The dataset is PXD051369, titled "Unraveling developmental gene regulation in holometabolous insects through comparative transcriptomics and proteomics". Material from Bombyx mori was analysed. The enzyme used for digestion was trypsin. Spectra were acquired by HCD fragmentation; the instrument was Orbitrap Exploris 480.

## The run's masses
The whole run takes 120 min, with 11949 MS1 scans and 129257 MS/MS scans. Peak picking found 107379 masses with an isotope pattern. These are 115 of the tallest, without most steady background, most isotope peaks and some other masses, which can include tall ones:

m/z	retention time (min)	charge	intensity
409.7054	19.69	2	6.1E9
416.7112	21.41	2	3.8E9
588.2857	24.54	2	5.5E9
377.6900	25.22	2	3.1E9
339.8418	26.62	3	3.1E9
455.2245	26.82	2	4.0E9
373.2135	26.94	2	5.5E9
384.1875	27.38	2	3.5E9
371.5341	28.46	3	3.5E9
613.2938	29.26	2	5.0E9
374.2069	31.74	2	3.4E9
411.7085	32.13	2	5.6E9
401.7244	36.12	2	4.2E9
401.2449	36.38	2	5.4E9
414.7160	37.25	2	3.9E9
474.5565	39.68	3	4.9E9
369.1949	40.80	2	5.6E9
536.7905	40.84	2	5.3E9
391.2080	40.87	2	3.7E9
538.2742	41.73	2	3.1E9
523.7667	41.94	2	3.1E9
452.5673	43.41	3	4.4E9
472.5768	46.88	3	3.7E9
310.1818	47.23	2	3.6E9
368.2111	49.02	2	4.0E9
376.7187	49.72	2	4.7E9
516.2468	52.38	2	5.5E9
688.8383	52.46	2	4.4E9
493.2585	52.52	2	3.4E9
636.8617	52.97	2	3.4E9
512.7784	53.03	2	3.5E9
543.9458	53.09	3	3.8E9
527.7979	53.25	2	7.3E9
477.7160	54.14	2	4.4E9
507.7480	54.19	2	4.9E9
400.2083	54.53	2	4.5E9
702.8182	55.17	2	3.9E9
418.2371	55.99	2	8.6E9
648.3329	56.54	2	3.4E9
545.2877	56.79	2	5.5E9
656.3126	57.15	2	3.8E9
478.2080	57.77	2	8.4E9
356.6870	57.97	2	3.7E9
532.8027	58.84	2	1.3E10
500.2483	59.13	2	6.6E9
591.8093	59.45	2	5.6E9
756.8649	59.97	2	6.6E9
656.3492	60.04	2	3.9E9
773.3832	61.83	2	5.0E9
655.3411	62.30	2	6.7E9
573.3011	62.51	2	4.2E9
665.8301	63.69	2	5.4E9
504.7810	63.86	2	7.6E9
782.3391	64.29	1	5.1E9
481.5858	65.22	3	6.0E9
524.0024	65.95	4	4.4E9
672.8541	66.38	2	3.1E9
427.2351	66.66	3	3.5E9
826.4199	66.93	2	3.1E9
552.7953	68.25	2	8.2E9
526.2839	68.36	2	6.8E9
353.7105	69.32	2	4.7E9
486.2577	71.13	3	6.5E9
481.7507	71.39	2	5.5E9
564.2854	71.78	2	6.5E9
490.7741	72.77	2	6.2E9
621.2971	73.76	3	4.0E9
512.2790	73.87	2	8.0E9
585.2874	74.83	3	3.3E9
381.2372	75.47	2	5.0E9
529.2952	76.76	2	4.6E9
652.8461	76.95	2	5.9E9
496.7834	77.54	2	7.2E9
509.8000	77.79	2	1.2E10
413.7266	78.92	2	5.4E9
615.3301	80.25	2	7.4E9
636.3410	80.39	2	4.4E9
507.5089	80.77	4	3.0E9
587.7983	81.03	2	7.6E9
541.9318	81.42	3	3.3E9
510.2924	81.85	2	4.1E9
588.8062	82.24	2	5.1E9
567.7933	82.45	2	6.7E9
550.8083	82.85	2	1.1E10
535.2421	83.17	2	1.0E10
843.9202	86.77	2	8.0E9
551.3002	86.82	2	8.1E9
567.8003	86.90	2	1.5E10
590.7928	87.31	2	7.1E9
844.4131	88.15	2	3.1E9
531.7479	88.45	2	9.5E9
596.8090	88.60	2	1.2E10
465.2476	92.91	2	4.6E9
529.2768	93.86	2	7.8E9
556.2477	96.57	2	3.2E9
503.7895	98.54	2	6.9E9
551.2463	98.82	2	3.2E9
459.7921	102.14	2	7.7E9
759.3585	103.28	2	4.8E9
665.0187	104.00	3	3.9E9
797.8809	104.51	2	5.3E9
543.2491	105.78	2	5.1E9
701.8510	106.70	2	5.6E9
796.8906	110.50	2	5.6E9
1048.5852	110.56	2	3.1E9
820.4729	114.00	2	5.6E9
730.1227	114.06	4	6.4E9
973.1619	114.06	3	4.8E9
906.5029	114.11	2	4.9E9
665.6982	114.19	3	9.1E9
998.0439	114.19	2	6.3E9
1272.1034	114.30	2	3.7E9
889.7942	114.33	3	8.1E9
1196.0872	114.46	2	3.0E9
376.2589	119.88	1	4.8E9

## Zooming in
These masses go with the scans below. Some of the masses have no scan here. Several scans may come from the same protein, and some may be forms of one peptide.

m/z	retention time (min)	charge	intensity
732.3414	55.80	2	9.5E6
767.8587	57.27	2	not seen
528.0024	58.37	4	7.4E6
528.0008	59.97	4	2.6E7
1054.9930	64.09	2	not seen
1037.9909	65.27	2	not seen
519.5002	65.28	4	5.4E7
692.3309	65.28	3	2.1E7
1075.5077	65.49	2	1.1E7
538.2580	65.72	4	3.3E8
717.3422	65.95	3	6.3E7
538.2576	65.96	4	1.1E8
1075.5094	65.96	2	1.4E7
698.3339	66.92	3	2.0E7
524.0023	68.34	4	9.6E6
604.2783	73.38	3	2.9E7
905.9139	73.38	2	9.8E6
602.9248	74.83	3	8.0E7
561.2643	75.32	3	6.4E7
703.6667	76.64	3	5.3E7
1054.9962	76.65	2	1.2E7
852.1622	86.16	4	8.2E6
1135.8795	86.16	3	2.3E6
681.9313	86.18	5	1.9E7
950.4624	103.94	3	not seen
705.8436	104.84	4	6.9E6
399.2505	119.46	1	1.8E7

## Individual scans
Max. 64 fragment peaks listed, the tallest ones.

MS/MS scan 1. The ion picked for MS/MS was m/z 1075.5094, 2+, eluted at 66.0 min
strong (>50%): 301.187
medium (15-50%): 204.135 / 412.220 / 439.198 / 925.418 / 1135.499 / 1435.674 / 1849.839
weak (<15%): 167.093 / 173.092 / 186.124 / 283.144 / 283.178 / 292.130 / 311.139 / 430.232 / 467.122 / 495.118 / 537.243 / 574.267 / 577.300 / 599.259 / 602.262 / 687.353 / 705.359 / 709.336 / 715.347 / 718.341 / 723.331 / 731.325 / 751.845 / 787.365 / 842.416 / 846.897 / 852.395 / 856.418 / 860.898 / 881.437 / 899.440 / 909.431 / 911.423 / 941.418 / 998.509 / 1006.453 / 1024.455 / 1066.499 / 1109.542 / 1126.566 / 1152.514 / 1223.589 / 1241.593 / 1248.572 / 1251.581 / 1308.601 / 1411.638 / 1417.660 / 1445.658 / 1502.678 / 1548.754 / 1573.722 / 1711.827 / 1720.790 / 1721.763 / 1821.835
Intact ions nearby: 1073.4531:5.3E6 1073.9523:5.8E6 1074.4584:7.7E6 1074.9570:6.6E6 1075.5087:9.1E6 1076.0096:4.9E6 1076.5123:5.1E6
Rank 1: FYQYIH[+57.0215]DQVGHGAFEPGK (high, 90%)
Protein: Egg-specific protein (693022, Q17219)
Fragment matches: 186.12 is y2-H2O; 204.14 is y2; 283.14 is a2; 283.18 is y3-H2O; 292.13 is YQ internal; 301.19 is y3; 311.14 is b2; 412.22 is y4-H2O; 430.23 is y4; 439.20 is b3; 537.24 is H[+57.0215]DQV internal; 574.27 is a4; 577.30 is y5; 602.26 is b4; 687.35 is y7-H2O; 705.36 is y7; 709.34 is y13-H2O^2; 715.35 is b5; 718.34 is y13^2; 723.33 is b11^2; 751.85 is b12^2; 787.37 is b13^2; 842.42 is y8; 856.42 is y15^2; 860.90 is b14^2; 881.44 is a6; 899.44 is y9; 909.43 is b6; 925.42 is b15^2; 998.51 is y10; 1006.45 is b7-H2O; 1024.46 is b7; 1066.50 is p-H2O^2; 1109.54 is y11-NH3; 1126.57 is y11; 1152.51 is b8; 1223.59 is y12-H2O; 1241.59 is y12; 1251.58 is b9; 1308.60 is b10; 1417.66 is y13-H2O; 1435.67 is y13; 1445.66 is b11; 1502.68 is b12; 1548.75 is y14; 1573.72 is b13; 1711.83 is y15; 1720.79 is b14; 1821.84 is a15; 1849.84 is b15

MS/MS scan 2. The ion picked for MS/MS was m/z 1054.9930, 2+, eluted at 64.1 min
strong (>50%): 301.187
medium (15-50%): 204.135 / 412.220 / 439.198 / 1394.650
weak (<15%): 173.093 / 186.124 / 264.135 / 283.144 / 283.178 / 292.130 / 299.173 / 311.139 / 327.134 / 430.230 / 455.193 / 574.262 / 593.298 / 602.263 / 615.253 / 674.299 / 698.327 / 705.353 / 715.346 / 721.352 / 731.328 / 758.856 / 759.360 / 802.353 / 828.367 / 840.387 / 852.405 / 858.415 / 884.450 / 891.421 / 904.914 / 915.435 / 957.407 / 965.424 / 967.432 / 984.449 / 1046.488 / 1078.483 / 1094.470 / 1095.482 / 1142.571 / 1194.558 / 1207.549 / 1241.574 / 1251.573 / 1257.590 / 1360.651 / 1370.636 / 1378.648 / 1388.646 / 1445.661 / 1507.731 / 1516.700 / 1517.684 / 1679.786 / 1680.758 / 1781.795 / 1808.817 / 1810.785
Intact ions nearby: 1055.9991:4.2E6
Rank 1: unknown

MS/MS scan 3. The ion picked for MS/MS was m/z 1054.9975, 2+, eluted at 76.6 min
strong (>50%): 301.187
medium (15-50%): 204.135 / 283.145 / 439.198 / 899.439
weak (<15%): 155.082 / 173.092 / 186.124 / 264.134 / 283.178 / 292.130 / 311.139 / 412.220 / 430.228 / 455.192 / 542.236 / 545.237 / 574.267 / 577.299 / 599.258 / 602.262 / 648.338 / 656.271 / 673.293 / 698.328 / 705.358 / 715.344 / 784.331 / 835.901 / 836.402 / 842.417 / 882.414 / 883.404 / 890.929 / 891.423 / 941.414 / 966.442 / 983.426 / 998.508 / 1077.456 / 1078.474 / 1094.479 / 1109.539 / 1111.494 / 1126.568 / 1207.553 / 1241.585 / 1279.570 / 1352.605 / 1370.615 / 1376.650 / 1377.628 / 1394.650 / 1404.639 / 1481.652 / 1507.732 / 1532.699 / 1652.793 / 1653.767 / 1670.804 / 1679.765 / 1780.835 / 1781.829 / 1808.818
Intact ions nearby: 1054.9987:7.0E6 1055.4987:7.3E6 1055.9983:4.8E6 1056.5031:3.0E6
Against scan 1, the neutral mass is about 41.02 Da lighter. Recurring here: that scan's y4, y5, y7, y8, y9, y10, y11 and y12. Moved by the same mass: that scan's b7 to 983.43, b8 to 1111.49, b11 to 1404.64, b13 to 1532.70, b14 to 1679.77.
Rank 1: FYQYIH[+15.9949]DQVGHGAFEPGK (high, 90%)
Protein: Egg-specific protein (693022, Q17219)
Fragment matches: 155.08 is PG internal; 186.12 is y2-H2O; 204.14 is y2; 264.13 is YQ-CO internal; 283.15 is a2; 283.18 is y3-H2O; 292.13 is YQ internal; 301.19 is y3; 311.14 is b2; 412.22 is y4-H2O; 430.23 is y4; 439.20 is b3; 455.19 is YQY internal; 545.24 is YIH[+15.9949]D internal; 574.27 is a4; 577.30 is y5; 602.26 is b4; 648.34 is y6; 705.36 is y7; 715.34 is b5; 835.90 is y15^2; 836.40 is y15^2 M+1; 842.42 is y8; 882.41 is y9-NH3; 890.93 is y16-H2O^2; 891.42 is y16-NH3^2; 899.44 is y9; 983.43 is b7; 998.51 is y10; 1109.54 is y11-NH3; 1111.49 is b8; 1126.57 is y11; 1241.59 is y12; 1376.65 is a11; 1377.63 is y13-NH3; 1394.65 is y13; 1404.64 is b11; 1507.73 is y14; 1532.70 is b13; 1652.79 is y15-H2O; 1653.77 is y15-NH3; 1670.80 is y15; 1679.77 is b14; 1780.84 is y16-H2O; 1781.83 is y16-NH3; 1808.82 is b15

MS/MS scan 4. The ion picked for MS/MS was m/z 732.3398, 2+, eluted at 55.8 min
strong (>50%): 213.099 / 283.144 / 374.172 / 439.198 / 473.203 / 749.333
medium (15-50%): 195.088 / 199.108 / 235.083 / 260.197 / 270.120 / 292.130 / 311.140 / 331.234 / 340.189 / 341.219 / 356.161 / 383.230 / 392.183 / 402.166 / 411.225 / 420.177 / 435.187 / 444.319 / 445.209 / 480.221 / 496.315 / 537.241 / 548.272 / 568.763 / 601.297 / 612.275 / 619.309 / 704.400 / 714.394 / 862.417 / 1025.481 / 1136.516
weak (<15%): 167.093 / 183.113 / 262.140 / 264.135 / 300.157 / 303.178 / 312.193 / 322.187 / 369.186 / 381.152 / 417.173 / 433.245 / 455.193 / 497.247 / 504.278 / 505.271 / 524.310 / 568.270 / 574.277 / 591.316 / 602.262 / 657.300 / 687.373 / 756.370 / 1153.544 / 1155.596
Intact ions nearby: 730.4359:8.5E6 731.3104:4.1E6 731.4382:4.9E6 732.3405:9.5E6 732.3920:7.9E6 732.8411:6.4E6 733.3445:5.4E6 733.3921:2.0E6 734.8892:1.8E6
Relative to scan 1, this peptide measures about 686.34 Da lighter. Shared peaks include scan 1's b2, b3 and b4. Moved by the same mass: scan 1's y9 to 213.10 (y2 here), y13 to 749.33 (y7 here), y14 to 862.42 (y8 here), y15 to 1025.48 (y9 here).
Rank 1: FYQYIHDQVGHG (very high, 99%)
Protein: Egg-specific protein (693022, Q17219)
Fragment matches: 195.09 is y2-H2O; 213.10 is y2; 270.12 is y3; 283.14 is a2; 311.14 is b2; 369.19 is y4; 381.15 is HDQ internal; 439.20 is b3; 455.19 is YQY internal; 480.22 is y5-NH3; 497.25 is y5; 568.27 is y10-H2O^2; 568.76 is y10-NH3^2; 602.26 is b4; 612.28 is y6; 749.33 is y7; 862.42 is y8; 1025.48 is y9; 1136.52 is y10-NH3; 1153.54 is y10

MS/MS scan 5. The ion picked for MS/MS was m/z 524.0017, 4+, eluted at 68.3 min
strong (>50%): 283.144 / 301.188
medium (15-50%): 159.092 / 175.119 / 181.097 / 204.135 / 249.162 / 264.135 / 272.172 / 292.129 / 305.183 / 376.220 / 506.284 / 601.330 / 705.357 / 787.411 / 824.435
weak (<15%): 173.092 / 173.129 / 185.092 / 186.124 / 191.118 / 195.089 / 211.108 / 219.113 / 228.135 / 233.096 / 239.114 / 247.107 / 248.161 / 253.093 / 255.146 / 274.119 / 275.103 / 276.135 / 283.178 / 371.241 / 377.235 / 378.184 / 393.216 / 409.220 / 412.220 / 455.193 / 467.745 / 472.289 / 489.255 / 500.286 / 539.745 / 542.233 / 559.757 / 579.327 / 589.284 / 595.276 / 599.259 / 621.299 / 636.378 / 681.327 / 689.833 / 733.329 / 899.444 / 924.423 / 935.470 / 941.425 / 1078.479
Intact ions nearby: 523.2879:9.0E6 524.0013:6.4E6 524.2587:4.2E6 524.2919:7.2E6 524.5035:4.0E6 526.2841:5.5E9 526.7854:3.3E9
Compared with scan 1, the neutral mass is about 57.03 Da lighter. Recurring here: scan 1's y2, y3, y7 and y9. Moved by the same mass, divided by the ion's charge: that scan's y13^2 to 689.83.
Rank 1: FYQYIHDQVGHGAFEPGK (high, 90%)
Protein: Egg-specific protein (693022, Q17219)
Fragment matches: 186.12 is y2-H2O; 204.14 is y2; 276.14 is GAF internal; 283.14 is a2; 283.18 is y3-H2O; 301.19 is y3; 412.22 is y4-H2O; 455.19 is YQY internal; 621.30 is y12^2; 689.83 is y13^2; 705.36 is y7; 899.44 is y9

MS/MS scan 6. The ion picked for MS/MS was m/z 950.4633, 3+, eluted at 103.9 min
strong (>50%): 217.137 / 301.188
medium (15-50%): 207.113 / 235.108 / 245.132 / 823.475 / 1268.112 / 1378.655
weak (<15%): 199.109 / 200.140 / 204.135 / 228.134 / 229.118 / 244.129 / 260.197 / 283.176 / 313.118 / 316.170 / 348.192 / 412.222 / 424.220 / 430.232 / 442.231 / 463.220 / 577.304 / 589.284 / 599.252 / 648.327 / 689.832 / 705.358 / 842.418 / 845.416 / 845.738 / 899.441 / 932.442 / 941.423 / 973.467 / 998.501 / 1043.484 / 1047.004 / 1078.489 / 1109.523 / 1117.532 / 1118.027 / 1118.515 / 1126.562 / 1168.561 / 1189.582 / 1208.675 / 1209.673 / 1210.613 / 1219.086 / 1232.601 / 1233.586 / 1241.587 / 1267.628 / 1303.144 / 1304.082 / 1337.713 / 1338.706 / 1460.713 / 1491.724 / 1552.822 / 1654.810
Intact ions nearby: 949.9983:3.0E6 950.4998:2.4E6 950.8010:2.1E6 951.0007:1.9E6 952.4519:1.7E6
Compared with scan 1, this peptide measures about 699.36 Da heavier. Recurring here: that scan's y4, y5, y7, y8, y9, y10, y11 and y12.
Rank 1: MIAPTSK[+27.9949]FYQYIHDQVGHGAFEPGK (high, 85%)
Protein: Egg-specific protein (693022, Q17219)
Fragment matches: 199.11 is PT internal; 200.14 is QV-CO internal; 204.14 is y2; 217.14 is a2; 228.13 is QV internal; 244.13 is SK[+27.9949] internal; 245.13 is b2; 283.18 is y3-H2O; 301.19 is y3; 316.17 is b3; 412.22 is y4-H2O; 430.23 is y4; 442.23 is PTSK[+27.9949] internal; 577.30 is y5; 589.28 is b10-H2O^2; 689.83 is y13^2; 705.36 is y7; 842.42 is y8; 845.42 is y22^3; 899.44 is y9; 973.47 is y17^2; 998.50 is y10; 1047.00 is y18^2; 1126.56 is y11; 1168.56 is y20^2; 1219.09 is y21^2; 1241.59 is y12; 1267.63 is y22^2; 1303.14 is y23^2; 1378.66 is y13; 1491.72 is y14; 1654.81 is y15

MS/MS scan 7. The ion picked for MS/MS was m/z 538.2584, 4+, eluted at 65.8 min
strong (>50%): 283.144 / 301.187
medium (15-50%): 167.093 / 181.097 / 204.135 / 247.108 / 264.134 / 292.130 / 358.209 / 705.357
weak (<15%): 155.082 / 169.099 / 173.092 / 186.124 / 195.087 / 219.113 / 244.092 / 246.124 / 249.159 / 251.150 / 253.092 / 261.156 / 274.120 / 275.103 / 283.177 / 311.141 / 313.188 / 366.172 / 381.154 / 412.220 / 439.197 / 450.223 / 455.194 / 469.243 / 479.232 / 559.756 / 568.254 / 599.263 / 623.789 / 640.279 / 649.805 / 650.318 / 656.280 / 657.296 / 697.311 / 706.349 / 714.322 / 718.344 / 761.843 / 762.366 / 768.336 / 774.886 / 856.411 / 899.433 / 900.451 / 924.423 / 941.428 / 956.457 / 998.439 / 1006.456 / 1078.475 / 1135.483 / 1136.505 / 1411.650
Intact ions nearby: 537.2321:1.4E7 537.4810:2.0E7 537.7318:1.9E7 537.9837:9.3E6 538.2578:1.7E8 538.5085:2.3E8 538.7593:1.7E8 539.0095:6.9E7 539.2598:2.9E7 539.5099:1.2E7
The same neutral mass as scan 1, at another charge and at about the same time. A modification may sit on another residue here, which would move the fragments between the two sites. Shared peaks include that scan's b2, b3, y2, y3, y7, y13^2 and y15^2.
Rank 1: FYQYIHDQVGH[+57.0215]GAFEPGK (low, 60%); else FYQYIHDQVGHGAFE[+57.0215]PGK (very low, 5%)
The site of the modification is ambiguous.
Protein: Egg-specific protein (693022, Q17219), if the peptide is right
Fragment matches (first sequence): 155.08 is PG internal; 186.12 is y2-H2O; 204.14 is y2; 219.11 is AF internal; 244.09 is DQ internal; 251.15 is IH internal; 253.09 is HD internal; 264.13 is YQ-CO internal; 283.14 is a2; 283.18 is y3-H2O; 292.13 is YQ internal; 301.19 is y3; 311.14 is b2; 381.15 is HDQ internal; 412.22 is y4-H2O; 439.20 is b3; 450.22 is y8^2; 455.19 is YQY internal; 479.23 is y13^3; 649.81 is y12^2; 705.36 is y7; 714.32 is b11-H2O^2; 718.34 is y13^2; 774.89 is y14^2; 856.41 is y15^2; 899.43 is y8; 956.46 is y9; 1078.48 is b8-NH3

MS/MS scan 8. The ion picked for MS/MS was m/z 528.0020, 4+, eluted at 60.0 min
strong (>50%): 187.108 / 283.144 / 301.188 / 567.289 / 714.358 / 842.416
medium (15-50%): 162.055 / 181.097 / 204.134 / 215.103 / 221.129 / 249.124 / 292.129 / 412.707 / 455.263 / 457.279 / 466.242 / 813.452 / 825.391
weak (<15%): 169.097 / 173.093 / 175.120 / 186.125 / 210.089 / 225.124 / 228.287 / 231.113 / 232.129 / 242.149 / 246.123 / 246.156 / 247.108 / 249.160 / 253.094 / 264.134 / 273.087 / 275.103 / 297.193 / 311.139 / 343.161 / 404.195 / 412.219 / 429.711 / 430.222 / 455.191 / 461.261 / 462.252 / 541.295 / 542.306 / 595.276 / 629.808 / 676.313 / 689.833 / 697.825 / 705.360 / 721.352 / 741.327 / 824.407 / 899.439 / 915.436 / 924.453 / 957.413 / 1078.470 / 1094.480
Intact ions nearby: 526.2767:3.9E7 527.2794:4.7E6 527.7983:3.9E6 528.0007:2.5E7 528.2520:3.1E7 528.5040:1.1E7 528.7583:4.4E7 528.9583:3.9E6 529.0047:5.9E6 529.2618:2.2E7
Rank 1: FYQYIH[+15.9949]DQVGHGAFEPGK (very low, 25%); else FYQYIHDQVGH[+15.9949]GAFEPGK (very low, 5%)
The site of the modification is ambiguous.
Protein: Egg-specific protein (693022, Q17219), if the peptide is right
Fragment matches (first sequence): 186.13 is y2-H2O; 187.11 is y2-NH3; 204.13 is y2; 283.14 is a2; 301.19 is y3; 311.14 is b2; 343.16 is DQV internal; 412.22 is y4-H2O; 412.71 is y8-H2O^2; 455.19 is YQY internal; 697.83 is y13^2; 705.36 is y7; 824.41 is y8-H2O; 825.39 is y8-NH3; 842.42 is y8; 899.44 is y9

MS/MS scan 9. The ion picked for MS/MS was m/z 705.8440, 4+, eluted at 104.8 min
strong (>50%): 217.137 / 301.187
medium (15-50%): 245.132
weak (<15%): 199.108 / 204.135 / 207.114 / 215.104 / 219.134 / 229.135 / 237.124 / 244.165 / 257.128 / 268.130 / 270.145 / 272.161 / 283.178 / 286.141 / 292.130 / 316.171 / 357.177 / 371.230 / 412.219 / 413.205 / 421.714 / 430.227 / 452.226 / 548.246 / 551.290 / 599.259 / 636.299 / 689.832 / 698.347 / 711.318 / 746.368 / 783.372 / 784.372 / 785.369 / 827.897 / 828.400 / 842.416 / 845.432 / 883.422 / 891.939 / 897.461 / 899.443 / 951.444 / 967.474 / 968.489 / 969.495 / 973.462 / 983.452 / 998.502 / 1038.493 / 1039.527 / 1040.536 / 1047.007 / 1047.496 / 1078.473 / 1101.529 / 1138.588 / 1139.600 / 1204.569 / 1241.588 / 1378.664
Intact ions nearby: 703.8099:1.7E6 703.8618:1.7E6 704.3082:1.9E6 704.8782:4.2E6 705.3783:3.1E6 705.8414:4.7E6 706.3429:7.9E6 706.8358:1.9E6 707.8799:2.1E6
Rank 1: not identified

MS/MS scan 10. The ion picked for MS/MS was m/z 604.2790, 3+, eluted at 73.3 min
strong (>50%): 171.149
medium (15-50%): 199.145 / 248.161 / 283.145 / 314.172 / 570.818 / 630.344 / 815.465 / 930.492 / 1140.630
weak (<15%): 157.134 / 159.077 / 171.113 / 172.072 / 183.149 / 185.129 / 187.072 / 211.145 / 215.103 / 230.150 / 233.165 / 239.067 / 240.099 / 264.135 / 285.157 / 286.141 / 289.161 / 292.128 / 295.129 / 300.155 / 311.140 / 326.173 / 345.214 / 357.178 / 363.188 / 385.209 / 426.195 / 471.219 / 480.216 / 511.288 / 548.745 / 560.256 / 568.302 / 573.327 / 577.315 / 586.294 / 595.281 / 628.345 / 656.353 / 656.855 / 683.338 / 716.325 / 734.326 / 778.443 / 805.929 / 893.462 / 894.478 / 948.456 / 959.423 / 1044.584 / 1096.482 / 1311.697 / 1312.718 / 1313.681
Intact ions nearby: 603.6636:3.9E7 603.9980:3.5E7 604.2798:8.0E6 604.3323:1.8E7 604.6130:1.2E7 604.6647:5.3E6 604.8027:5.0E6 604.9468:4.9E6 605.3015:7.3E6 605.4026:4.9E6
Relative to scan 1, the neutral mass is about 339.19 Da lighter. Shared peaks include scan 1's b2. Moved by the same mass, divided by the ion's charge: that scan's y13 to 1096.48 (y10 here), y13^2 to 548.75 (y10^2 here).
Rank 1: FYQYIHDQVGHGAFE (moderate, 80%)
Protein: Egg-specific protein (693022, Q17219), if the peptide is right
Fragment matches: 283.15 is a2; 295.13 is y2; 311.14 is b2; 480.22 is y9^2; 548.75 is y10^2; 959.42 is y9; 1096.48 is y10

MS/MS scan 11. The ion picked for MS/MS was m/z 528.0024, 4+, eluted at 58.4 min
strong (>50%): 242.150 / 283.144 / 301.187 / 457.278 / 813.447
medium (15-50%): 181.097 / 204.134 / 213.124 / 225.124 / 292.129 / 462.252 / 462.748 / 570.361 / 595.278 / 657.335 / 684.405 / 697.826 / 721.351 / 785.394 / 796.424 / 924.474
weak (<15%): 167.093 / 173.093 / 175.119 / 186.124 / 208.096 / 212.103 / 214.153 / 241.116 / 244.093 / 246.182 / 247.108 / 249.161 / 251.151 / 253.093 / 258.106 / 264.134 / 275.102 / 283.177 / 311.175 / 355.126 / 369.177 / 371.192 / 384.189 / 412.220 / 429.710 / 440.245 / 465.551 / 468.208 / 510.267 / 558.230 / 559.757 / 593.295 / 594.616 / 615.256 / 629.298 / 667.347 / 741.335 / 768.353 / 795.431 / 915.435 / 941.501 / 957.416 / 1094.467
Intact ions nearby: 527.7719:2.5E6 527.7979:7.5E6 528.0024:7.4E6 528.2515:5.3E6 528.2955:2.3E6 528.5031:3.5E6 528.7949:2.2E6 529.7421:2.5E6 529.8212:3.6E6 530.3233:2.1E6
Rank 1: no reliable match

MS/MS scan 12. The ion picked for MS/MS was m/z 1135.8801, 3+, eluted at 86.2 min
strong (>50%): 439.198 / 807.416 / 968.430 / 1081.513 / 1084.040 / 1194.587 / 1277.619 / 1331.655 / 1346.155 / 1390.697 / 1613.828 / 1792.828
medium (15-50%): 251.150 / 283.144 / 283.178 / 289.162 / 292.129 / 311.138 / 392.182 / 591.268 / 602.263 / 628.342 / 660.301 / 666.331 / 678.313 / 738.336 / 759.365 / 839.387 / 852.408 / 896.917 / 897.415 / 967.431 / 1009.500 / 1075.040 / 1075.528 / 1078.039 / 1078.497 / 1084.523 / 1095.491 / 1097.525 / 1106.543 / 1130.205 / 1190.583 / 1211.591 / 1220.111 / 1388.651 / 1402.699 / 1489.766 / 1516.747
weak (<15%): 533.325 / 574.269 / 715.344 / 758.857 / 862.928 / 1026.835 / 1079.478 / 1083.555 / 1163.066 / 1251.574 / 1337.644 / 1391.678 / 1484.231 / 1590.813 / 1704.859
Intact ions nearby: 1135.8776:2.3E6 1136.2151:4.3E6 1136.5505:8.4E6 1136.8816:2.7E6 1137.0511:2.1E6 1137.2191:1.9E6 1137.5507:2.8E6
Against scan 1, this peptide measures about 1255.61 Da heavier. The peaks in common include that scan's b2, b3, b4 and b5. Moved by the same mass, divided by the ion's charge: that scan's y13^2 to 1346.16 (y25^2 here), y15^2 to 1484.23 (y27^2 here).
Rank 1: FYQYIHDQVGHGAFEPGKHLIETFGGAAC[+57.0215]R (very high, 99%)
Protein: Egg-specific protein (693022, Q17219)
Fragment matches: 251.15 is IH internal; 283.14 is a2; 283.18 is PGK internal; 292.13 is YQ internal; 311.14 is b2; 439.20 is b3; 533.33 is PGKHL internal; 574.27 is a4; 591.27 is y6; 602.26 is b4; 666.33 is y12^2; 715.34 is b5; 738.34 is y7; 758.86 is b13^2; 807.42 is y15^2; 839.39 is y8; 852.41 is b6; 862.93 is y16-H2O^2; 896.92 is b15^2; 897.42 is b15^2 M+1; 967.43 is b7; 968.43 is y9; 1009.50 is y19^2; 1078.04 is y20^2; 1081.51 is y10; 1095.49 is b8; 1097.53 is b19-H2O^2; 1130.21 is p-NH3^3; 1163.07 is b20^2; 1194.59 is y11; 1211.59 is y23-NH3^2; 1220.11 is y23^2; 1251.57 is b10; 1277.62 is y24^2; 1331.66 is y12; 1337.64 is y25-NH3^2; 1346.16 is y25^2; 1388.65 is b11; 1402.70 is y26^2; 1484.23 is y27^2; 1613.83 is y15; 1792.83 is b15

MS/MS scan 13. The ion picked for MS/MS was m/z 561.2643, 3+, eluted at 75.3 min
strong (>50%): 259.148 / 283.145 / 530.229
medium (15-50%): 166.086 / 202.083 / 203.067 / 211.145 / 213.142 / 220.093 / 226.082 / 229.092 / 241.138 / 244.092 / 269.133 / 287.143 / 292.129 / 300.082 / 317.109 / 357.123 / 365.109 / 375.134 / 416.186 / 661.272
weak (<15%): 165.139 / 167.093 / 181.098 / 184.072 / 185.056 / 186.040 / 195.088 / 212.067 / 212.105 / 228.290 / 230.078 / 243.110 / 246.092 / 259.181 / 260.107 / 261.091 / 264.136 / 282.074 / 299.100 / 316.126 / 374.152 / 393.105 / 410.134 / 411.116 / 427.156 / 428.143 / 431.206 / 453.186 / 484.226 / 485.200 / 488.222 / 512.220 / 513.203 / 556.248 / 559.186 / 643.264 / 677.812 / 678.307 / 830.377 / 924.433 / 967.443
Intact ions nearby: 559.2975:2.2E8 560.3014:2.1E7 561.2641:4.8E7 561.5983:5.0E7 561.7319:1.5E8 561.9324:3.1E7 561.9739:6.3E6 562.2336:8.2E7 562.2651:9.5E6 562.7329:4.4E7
Compared with scan 4, this peptide measures about 218.11 Da heavier. Moved by the same mass: scan 4's y2 to 431.21 (y4 here), y3 to 488.22 (y5 here), y6 to 830.38 (y8 here).
Rank 1: FYQYIHDQVGHGAF (moderate, 65%)
Protein: Egg-specific protein (693022, Q17219), if the peptide is right
Fragment matches: 166.09 is y1; 283.15 is a2; 431.21 is y4; 484.23 is b7^2; 488.22 is y5; 677.81 is y12-NH3^2; 830.38 is y8; 967.44 is b7

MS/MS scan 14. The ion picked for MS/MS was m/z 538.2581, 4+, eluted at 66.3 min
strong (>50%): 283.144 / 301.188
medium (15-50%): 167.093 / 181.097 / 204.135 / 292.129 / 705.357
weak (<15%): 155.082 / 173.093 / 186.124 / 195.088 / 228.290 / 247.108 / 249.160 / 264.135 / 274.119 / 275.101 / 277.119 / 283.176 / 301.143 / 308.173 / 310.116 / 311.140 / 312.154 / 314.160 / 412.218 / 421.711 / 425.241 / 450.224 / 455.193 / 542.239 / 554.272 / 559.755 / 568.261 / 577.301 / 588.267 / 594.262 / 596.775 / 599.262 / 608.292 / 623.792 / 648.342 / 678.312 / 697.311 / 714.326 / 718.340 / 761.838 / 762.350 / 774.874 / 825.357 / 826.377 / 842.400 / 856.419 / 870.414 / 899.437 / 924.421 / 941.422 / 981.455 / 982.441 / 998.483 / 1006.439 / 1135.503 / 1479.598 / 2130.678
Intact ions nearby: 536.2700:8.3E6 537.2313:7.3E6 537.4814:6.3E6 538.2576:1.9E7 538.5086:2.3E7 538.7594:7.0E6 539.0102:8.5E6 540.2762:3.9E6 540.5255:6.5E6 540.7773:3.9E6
Same neutral mass as scan 1, at another charge and at about the same time. Shared peaks include scan 1's b2, y2, y3, y5, y7, y9, y13^2 and y15^2.
Rank 1: FYQYIH[+57.0215]DQVGHGAFEPGK (low, 60%); else FYQYIHD[+57.0215]QVGHGAFEPGK (very low, 10%)
The site of the modification is ambiguous.
Protein: Egg-specific protein (693022, Q17219), if the peptide is right
Fragment matches (first sequence): 155.08 is PG internal; 167.09 is GH-CO internal; 186.12 is y2-H2O; 195.09 is GH internal; 204.14 is y2; 264.14 is YQ-CO internal; 277.12 is FE internal; 283.14 is a2; 283.18 is y3-H2O; 292.13 is YQ internal; 301.19 is y3; 308.17 is IH[+57.0215] internal; 310.12 is H[+57.0215]D internal; 311.14 is b2; 412.22 is y4-H2O; 421.71 is y8^2; 450.22 is y9^2; 455.19 is YQY internal; 577.30 is y5; 648.34 is y6; 705.36 is y7; 714.33 is b11-H2O^2; 718.34 is y13^2; 774.87 is y14^2; 856.42 is y15^2; 899.44 is y9; 1006.44 is b7-H2O

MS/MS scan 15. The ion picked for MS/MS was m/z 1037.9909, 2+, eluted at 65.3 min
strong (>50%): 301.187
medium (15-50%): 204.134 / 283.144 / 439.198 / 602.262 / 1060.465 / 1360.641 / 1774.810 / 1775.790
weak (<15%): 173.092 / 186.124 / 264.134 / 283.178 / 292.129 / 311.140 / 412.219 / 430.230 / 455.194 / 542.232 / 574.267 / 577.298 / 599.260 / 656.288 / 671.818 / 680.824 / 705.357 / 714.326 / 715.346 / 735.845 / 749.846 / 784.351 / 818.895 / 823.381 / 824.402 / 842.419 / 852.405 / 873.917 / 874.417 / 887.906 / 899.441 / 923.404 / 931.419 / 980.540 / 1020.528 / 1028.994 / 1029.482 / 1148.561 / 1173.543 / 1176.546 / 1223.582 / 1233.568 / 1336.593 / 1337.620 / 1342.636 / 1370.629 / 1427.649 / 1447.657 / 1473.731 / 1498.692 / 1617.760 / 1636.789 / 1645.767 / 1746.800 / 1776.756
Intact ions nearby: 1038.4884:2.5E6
Against scan 5, the neutral mass is about 18.01 Da lighter. Recurring here: that scan's y2, y3, y7 and y9. Shifted by that mass, divided by the ion's charge: that scan's y13^2 to 680.82.
Rank 1: FYQYIHD[-18.0106]QVGHGAFEPGK (high, 90%)
Protein: Egg-specific protein (693022, Q17219)
Fragment matches: 186.12 is y2-H2O; 204.13 is y2; 264.13 is YQ-CO internal; 283.14 is a2; 283.18 is y3-H2O; 292.13 is YQ internal; 301.19 is y3; 311.14 is b2; 412.22 is y4-H2O; 430.23 is y4; 439.20 is b3; 455.19 is YQY internal; 574.27 is a4; 577.30 is y5; 602.26 is b4; 671.82 is y13-H2O^2; 680.82 is y13^2; 705.36 is y7; 714.33 is b12^2; 715.35 is b5; 749.85 is b13^2; 818.90 is y15^2; 823.38 is b14^2; 824.40 is y8-H2O; 842.42 is y8; 852.41 is b6; 873.92 is y16-H2O^2; 874.42 is y16-NH3^2; 887.91 is b15^2; 899.44 is y9; 931.42 is b7-H2O; 1028.99 is p-H2O^2; 1029.48 is p-NH3^2; 1148.56 is a9; 1176.55 is b9; 1223.58 is y12; 1233.57 is b10; 1342.64 is y13-H2O; 1360.64 is y13; 1370.63 is b11; 1427.65 is b12; 1473.73 is y14; 1498.69 is b13; 1617.76 is a14; 1636.79 is y15; 1645.77 is b14; 1746.80 is a15; 1774.81 is b15

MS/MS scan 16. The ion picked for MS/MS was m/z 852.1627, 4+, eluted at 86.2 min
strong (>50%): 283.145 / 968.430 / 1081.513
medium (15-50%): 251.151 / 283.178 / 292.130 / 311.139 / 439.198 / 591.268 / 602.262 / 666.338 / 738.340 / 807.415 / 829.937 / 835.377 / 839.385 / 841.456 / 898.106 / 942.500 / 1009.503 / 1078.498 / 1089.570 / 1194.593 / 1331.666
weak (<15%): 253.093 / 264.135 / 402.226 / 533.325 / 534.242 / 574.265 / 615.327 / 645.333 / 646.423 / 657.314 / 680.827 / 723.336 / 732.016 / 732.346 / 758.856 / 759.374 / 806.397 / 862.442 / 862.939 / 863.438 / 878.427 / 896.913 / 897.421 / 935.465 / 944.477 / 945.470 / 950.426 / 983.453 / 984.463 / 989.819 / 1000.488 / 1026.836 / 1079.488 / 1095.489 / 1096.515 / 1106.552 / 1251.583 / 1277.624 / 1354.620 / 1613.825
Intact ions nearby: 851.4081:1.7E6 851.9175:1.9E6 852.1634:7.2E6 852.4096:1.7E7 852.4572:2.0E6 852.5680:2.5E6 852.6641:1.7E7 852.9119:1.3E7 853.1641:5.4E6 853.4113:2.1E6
Same neutral mass as scan 12, in a different charge state and at about the same time. Recurring here: scan 12's y10, y11, y12, y12^2, y15, y15^2, y19^2 and y24^2.
Rank 1: FYQYIHDQVGHGAFEPGKHLIETFGGAAC[+57.0215]R (very high, 99%)
Protein: Egg-specific protein (693022, Q17219)
Fragment matches: 251.15 is IH internal; 253.09 is HD internal; 264.14 is YQ-CO internal; 283.15 is a2; 283.18 is PGK internal; 292.13 is YQ internal; 311.14 is b2; 439.20 is b3; 533.33 is PGKHL internal; 534.24 is y5; 574.27 is a4; 591.27 is y6; 602.26 is b4; 666.34 is y12^2; 723.34 is b12^2; 738.34 is y7; 758.86 is b13^2; 807.42 is y15^2; 835.38 is b6-NH3; 839.39 is y8; 862.94 is y16-H2O^2; 863.44 is y16-H2O^2 M+1; 896.91 is b15^2; 897.42 is b15^2 M+1; 935.47 is y26^3; 945.47 is y17^2; 950.43 is y9-H2O; 968.43 is y9; 989.82 is y27^3; 1000.49 is y19-H2O^2; 1009.50 is y19^2; 1081.51 is y10; 1095.49 is b8; 1106.55 is y21^2; 1194.59 is y11; 1251.58 is b10; 1277.62 is y24^2; 1331.67 is y12; 1613.83 is y15

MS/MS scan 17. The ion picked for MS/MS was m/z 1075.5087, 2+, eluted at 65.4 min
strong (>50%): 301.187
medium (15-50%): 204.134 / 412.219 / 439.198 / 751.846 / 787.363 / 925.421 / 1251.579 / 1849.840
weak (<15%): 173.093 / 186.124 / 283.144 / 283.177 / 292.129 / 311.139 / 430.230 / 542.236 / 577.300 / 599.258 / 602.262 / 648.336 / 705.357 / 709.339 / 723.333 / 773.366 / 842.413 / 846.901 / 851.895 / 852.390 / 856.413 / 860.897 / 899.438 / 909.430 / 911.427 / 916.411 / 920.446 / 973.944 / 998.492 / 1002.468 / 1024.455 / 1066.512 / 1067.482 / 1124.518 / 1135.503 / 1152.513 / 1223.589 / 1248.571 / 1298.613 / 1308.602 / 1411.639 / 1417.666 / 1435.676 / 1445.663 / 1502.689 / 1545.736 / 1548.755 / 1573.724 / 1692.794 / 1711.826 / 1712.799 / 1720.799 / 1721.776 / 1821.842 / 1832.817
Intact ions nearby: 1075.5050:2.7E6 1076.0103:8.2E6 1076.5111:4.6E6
Rank 1: FYQYIH[+57.0215]DQVGHGAFEPGK (low, 45%); else FYQYIHD[+57.0215]QVGHGAFEPGK (very low, 30%)
The site of the modification is ambiguous.
Protein: Egg-specific protein (693022, Q17219), if the peptide is right
Fragment matches (first sequence): 186.12 is y2-H2O; 204.13 is y2; 283.14 is a2; 283.18 is y3-H2O; 292.13 is YQ internal; 301.19 is y3; 311.14 is b2; 412.22 is y4-H2O; 430.23 is y4; 439.20 is b3; 577.30 is y5; 602.26 is b4; 648.34 is y6; 705.36 is y7; 709.34 is y13-H2O^2; 723.33 is b11^2; 751.85 is b12^2; 787.36 is b13^2; 842.41 is y8; 851.90 is b14-H2O^2; 852.39 is b14-NH3^2; 856.41 is y15^2; 860.90 is b14^2; 899.44 is y9; 909.43 is b6; 916.41 is b15-H2O^2; 920.45 is y16^2; 925.42 is b15^2; 973.94 is b16^2; 1024.46 is b7; 1066.51 is p-H2O^2; 1124.52 is a8; 1152.51 is b8; 1223.59 is y12-H2O; 1251.58 is b9; 1308.60 is b10; 1417.67 is y13-H2O; 1435.68 is y13; 1445.66 is b11; 1502.69 is b12; 1548.76 is y14; 1573.72 is b13; 1692.79 is a14; 1711.83 is y15; 1720.80 is b14; 1821.84 is a15; 1832.82 is b15-NH3; 1849.84 is b15

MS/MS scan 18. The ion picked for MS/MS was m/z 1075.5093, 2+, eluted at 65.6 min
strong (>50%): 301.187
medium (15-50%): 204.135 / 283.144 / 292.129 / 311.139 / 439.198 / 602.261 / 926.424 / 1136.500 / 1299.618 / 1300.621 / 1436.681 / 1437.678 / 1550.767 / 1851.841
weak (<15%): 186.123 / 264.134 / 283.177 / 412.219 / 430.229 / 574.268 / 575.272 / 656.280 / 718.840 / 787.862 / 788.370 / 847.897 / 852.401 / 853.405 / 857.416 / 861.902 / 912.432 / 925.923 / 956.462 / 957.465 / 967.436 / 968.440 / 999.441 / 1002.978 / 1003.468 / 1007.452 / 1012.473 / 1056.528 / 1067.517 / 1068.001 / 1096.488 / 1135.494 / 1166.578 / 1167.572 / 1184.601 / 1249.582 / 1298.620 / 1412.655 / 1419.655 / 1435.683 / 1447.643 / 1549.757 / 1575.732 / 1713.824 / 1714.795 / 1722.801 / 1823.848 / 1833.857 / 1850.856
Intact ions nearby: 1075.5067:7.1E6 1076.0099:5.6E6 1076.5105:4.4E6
The same precursor as scan 1 and at about the same time. A modification may sit on another residue here, which would move the fragments between the two sites. Shared peaks include scan 1's b2, b3, b4, y2, y3, y4 and y13.
Rank 1: FYQYIHDQVGH[+57.0215]GAFEPGK (moderate, 70%)
Protein: Egg-specific protein (693022, Q17219), if the peptide is right
Fragment matches: 186.12 is y2-H2O; 204.14 is y2; 283.14 is a2; 283.18 is y3-H2O; 301.19 is y3; 311.14 is b2; 412.22 is y4-H2O; 430.23 is y4; 439.20 is b3; 574.27 is a4; 602.26 is b4; 847.90 is y15-NH3^2; 852.40 is b6; 956.46 is y9; 967.44 is b7; 1298.62 is y12; 1435.68 is y13

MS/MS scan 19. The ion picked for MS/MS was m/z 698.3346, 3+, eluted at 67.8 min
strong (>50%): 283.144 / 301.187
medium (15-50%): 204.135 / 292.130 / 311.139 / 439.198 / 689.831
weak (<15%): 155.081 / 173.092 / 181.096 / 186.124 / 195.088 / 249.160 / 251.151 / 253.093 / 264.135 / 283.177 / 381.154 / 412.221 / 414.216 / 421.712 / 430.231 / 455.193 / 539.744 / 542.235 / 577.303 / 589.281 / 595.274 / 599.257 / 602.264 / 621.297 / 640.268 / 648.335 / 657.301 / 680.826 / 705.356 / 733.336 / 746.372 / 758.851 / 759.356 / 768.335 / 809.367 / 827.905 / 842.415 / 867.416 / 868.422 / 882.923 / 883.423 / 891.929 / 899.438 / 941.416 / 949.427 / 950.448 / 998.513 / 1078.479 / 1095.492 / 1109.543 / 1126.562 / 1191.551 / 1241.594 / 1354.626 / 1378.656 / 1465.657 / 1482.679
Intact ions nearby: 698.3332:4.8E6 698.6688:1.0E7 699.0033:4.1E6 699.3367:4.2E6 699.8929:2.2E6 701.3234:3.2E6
Same neutral mass as scan 5, at another charge. Recurring here: that scan's y2, y3, y7, y9, y12^2 and y13^2.
Rank 1: FYQYIHDQVGHGAFEPGK (very high, 99%)
Protein: Egg-specific protein (693022, Q17219)
Fragment matches: 155.08 is PG internal; 186.12 is y2-H2O; 195.09 is GH internal; 204.14 is y2; 251.15 is IH internal; 253.09 is HD internal; 264.14 is YQ-CO internal; 283.14 is a2; 283.18 is y3-H2O; 292.13 is YQ internal; 301.19 is y3; 311.14 is b2; 381.15 is HDQ internal; 412.22 is y4-H2O; 414.22 is YIH internal; 421.71 is y8^2; 430.23 is y4; 439.20 is b3; 455.19 is YQY internal; 577.30 is y5; 602.26 is b4; 621.30 is y12^2; 648.34 is y6; 680.83 is y13-H2O^2; 689.83 is y13^2; 705.36 is y7; 746.37 is y14^2; 758.85 is b13^2; 759.36 is b13^2 M+1; 827.91 is y15^2; 842.42 is y8; 882.92 is y16-H2O^2; 883.42 is y16-NH3^2; 891.93 is y16^2; 899.44 is y9; 949.43 is b7-H2O; 998.51 is y10; 1095.49 is b8; 1109.54 is y11-NH3; 1126.56 is y11; 1241.59 is y12; 1378.66 is y13

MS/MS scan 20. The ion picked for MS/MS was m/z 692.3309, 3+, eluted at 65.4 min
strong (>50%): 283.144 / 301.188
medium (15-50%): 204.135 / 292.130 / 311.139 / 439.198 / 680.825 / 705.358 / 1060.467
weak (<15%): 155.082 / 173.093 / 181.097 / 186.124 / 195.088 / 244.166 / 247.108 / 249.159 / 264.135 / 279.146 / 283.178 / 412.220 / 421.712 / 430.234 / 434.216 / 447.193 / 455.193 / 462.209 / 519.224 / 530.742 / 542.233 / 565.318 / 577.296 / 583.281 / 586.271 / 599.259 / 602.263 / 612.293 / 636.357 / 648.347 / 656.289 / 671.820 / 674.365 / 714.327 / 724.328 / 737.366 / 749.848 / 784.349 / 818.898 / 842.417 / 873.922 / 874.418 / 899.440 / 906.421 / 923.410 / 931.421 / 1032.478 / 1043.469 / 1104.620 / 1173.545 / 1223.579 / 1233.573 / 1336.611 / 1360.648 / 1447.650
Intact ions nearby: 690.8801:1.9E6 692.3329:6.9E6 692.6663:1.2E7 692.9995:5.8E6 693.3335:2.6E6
The same neutral mass as scan 15, in a different charge state and at about the same time. Recurring here: that scan's y5, y7, y8, y9, y12, y13, y13^2 and y15^2.
Rank 1: FYQYIHD[-18.0106]QVGHGAFEPGK (high, 85%)
Protein: Egg-specific protein (693022, Q17219)
Fragment matches: 155.08 is PG internal; 186.12 is y2-H2O; 195.09 is GH internal; 204.14 is y2; 264.14 is YQ-CO internal; 283.14 is a2; 283.18 is y3-H2O; 292.13 is YQ internal; 301.19 is y3; 311.14 is b2; 412.22 is y4-H2O; 421.71 is y8^2; 430.23 is y4; 439.20 is b3; 455.19 is YQY internal; 462.21 is HD[-18.0106]QV internal; 577.30 is y5; 602.26 is b4; 612.29 is y12^2; 671.82 is y13-H2O^2; 680.83 is y13^2; 705.36 is y7; 714.33 is b12^2; 737.37 is y14^2; 749.85 is b13^2; 818.90 is y15^2; 842.42 is y8; 873.92 is y16-H2O^2; 874.42 is y16-NH3^2; 899.44 is y9; 1223.58 is y12; 1233.57 is b10; 1360.65 is y13

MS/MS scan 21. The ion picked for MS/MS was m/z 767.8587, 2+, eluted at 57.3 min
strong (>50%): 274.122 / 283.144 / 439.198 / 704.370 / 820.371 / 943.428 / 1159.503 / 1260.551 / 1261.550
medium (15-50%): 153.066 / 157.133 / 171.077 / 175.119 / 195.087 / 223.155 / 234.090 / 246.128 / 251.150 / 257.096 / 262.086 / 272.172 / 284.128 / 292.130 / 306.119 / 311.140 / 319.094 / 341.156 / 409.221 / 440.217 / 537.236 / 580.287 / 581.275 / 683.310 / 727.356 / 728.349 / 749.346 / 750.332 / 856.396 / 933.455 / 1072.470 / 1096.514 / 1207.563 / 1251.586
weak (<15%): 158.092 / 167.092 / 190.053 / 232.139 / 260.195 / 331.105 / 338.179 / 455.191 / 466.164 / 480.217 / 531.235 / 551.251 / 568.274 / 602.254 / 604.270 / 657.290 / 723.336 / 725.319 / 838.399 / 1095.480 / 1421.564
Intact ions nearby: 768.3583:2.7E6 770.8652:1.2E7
Relative to scan 4, the neutral mass is about 71.04 Da heavier. Shared peaks include that scan's b2, b3 and b4. Moved by the same mass: that scan's y3 to 341.16 (y4 here), y4 to 440.22 (y5 here), y5 to 568.27 (y6 here), y6 to 683.31 (y7 here), y7 to 820.37 (y8 here).
Rank 1: FYQYIHDQVGHGA (very high, 99%)
Protein: Egg-specific protein (693022, Q17219)
Fragment matches: 283.14 is a2; 311.14 is b2; 341.16 is y4; 439.20 is b3; 440.22 is y5; 455.19 is YQY internal; 480.22 is HDQV internal; 551.25 is y6-NH3; 568.27 is y6; 602.25 is b4; 604.27 is y11-NH3^2; 683.31 is y7; 723.34 is b12^2; 820.37 is y8; 933.46 is y9; 1095.48 is b8; 1096.51 is y10; 1207.56 is y11-NH3; 1251.59 is b10

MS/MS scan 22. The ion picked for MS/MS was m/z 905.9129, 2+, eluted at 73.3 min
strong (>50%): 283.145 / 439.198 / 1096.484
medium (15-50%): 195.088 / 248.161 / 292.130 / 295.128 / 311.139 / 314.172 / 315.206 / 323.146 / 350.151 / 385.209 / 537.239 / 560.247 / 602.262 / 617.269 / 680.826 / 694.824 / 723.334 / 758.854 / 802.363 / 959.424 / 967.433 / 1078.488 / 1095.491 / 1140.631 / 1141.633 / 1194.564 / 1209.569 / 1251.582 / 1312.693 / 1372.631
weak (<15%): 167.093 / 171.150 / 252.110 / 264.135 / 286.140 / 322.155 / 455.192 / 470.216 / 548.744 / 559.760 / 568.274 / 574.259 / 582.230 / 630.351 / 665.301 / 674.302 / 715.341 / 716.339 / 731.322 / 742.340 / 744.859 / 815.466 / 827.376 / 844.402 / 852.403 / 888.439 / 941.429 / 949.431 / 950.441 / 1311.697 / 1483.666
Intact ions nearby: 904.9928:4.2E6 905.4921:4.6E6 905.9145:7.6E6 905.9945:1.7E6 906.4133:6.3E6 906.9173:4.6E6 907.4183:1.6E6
Compared with scan 21, this peptide measures about 276.11 Da heavier. Shared peaks include scan 21's b2, b3, b4, b8, b10 and b12^2. Moved by the same mass: scan 21's y4 to 617.27 (y6 here), y5 to 716.34 (y7 here), y6 to 844.40 (y8 here), y7 to 959.42 (y9 here), y8 to 1096.48 (y10 here).
Rank 1: FYQYIHDQVGHGAFE (very high, 99%)
Protein: Egg-specific protein (693022, Q17219)
Fragment matches: 167.09 is GH-CO internal; 195.09 is GH internal; 252.11 is GHG internal; 264.14 is YQ-CO internal; 283.15 is a2; 292.13 is YQ internal; 295.13 is y2; 311.14 is b2; 323.15 is GHGA internal; 439.20 is b3; 455.19 is YQY internal; 548.74 is y10^2; 560.25 is y5; 568.27 is YQYI internal; 602.26 is b4; 617.27 is y6; 694.82 is b11^2; 715.34 is b5; 716.34 is y7; 723.33 is b12^2; 742.34 is y13-NH3^2; 758.85 is b13^2; 827.38 is y8-NH3; 844.40 is y8; 852.40 is b6; 949.43 is b7-H2O; 950.44 is b7-H2O M+1; 959.42 is y9; 967.43 is b7; 1095.49 is b8; 1096.48 is y10; 1194.56 is b9; 1209.57 is y11; 1251.58 is b10; 1372.63 is y12; 1483.67 is y13-NH3

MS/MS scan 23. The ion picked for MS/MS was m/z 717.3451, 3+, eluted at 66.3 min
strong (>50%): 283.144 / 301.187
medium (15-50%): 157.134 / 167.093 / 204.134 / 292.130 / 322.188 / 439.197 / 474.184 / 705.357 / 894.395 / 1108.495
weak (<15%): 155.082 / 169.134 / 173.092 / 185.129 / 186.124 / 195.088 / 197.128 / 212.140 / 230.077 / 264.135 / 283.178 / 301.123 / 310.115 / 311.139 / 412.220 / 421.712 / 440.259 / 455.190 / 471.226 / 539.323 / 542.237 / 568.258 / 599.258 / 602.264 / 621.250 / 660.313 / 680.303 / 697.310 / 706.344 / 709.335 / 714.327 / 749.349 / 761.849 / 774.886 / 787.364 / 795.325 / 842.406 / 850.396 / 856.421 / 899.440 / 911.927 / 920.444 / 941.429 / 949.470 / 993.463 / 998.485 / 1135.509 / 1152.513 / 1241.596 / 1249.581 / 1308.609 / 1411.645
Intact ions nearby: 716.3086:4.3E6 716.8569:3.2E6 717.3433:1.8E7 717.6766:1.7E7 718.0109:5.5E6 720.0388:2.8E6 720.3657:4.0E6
Same neutral mass as scan 1, at another charge and at about the same time. Recurring here: scan 1's b10, b13^2, y2, y3, y7, y9, y12 and y15^2.
Rank 1: FYQYIH[+57.0215]DQVGHGAFEPGK (moderate, 70%)
Protein: Egg-specific protein (693022, Q17219), if the peptide is right
Fragment matches: 155.08 is PG internal; 167.09 is GH-CO internal; 186.12 is y2-H2O; 195.09 is GH internal; 204.13 is y2; 264.14 is YQ-CO internal; 283.14 is a2; 283.18 is y3-H2O; 292.13 is YQ internal; 301.19 is y3; 310.12 is H[+57.0215]D internal; 311.14 is b2; 412.22 is y4-H2O; 421.71 is y8^2; 439.20 is b3; 455.19 is YQY internal; 602.26 is b4; 705.36 is y7; 709.34 is y13-H2O^2; 714.33 is b11-H2O^2; 774.89 is y14^2; 787.36 is b13^2; 856.42 is y15^2; 899.44 is y9; 911.93 is y16-NH3^2; 920.44 is y16^2; 1152.51 is b8; 1241.60 is y12; 1308.61 is b10

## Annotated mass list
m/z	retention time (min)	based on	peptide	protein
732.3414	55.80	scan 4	FYQYIHDQVGHG	Egg-specific protein (Q17219)
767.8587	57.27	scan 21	FYQYIHDQVGHGA	Egg-specific protein (Q17219)
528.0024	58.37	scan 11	unassigned	-
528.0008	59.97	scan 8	FYQYIH[+15.9949]DQVGHGAFEPGK (only a guess)	Egg-specific protein (Q17219), if the peptide is right
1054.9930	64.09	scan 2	unassigned	-
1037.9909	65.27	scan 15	FYQYIHD[-18.0106]QVGHGAFEPGK	Egg-specific protein (Q17219)
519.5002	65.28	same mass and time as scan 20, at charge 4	FYQYIHD[-18.0106]QVGHGAFEPGK	Egg-specific protein (Q17219)
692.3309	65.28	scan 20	FYQYIHD[-18.0106]QVGHGAFEPGK	Egg-specific protein (Q17219)
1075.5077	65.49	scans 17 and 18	FYQYIHDQVGH[+57.0215]GAFEPGK (uncertain)	Egg-specific protein (Q17219), if the peptide is right
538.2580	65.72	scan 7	FYQYIHDQVGH[+57.0215]GAFEPGK (uncertain)	Egg-specific protein (Q17219), if the peptide is right
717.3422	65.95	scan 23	FYQYIH[+57.0215]DQVGHGAFEPGK (uncertain)	Egg-specific protein (Q17219), if the peptide is right
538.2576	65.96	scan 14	FYQYIH[+57.0215]DQVGHGAFEPGK (uncertain)	Egg-specific protein (Q17219), if the peptide is right
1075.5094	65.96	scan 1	FYQYIH[+57.0215]DQVGHGAFEPGK	Egg-specific protein (Q17219)
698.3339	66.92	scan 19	FYQYIHDQVGHGAFEPGK	Egg-specific protein (Q17219)
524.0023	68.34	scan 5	FYQYIHDQVGHGAFEPGK	Egg-specific protein (Q17219)
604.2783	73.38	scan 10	FYQYIHDQVGHGAFE (uncertain)	Egg-specific protein (Q17219), if the peptide is right
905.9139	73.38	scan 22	FYQYIHDQVGHGAFE	Egg-specific protein (Q17219)
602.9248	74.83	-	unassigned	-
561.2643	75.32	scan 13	FYQYIHDQVGHGAF (uncertain)	Egg-specific protein (Q17219), if the peptide is right
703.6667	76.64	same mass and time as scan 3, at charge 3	FYQYIH[+15.9949]DQVGHGAFEPGK	Egg-specific protein (Q17219)
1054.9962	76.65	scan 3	FYQYIH[+15.9949]DQVGHGAFEPGK	Egg-specific protein (Q17219)
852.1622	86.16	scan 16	FYQYIHDQVGHGAFEPGKHLIETFGGAAC[+57.0215]R	Egg-specific protein (Q17219)
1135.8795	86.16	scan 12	FYQYIHDQVGHGAFEPGKHLIETFGGAAC[+57.0215]R	Egg-specific protein (Q17219)
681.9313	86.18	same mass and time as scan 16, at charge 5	FYQYIHDQVGHGAFEPGKHLIETFGGAAC[+57.0215]R	Egg-specific protein (Q17219)
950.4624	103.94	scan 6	MIAPTSK[+27.9949]FYQYIHDQVGHGAFEPGK	Egg-specific protein (Q17219)
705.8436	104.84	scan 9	unassigned	-
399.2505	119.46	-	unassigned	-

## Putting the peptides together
- Scans 1, 3, 4, 5, 6, 12, 15, 16, 19, 20, 21 and 22: 6 peptides of Egg-specific protein (693022, Q17219). These scans cover residues 370-406 of its 559 residues. Scans 7, 8, 10, 13, 14, 17, 18 and 23 may belong here too.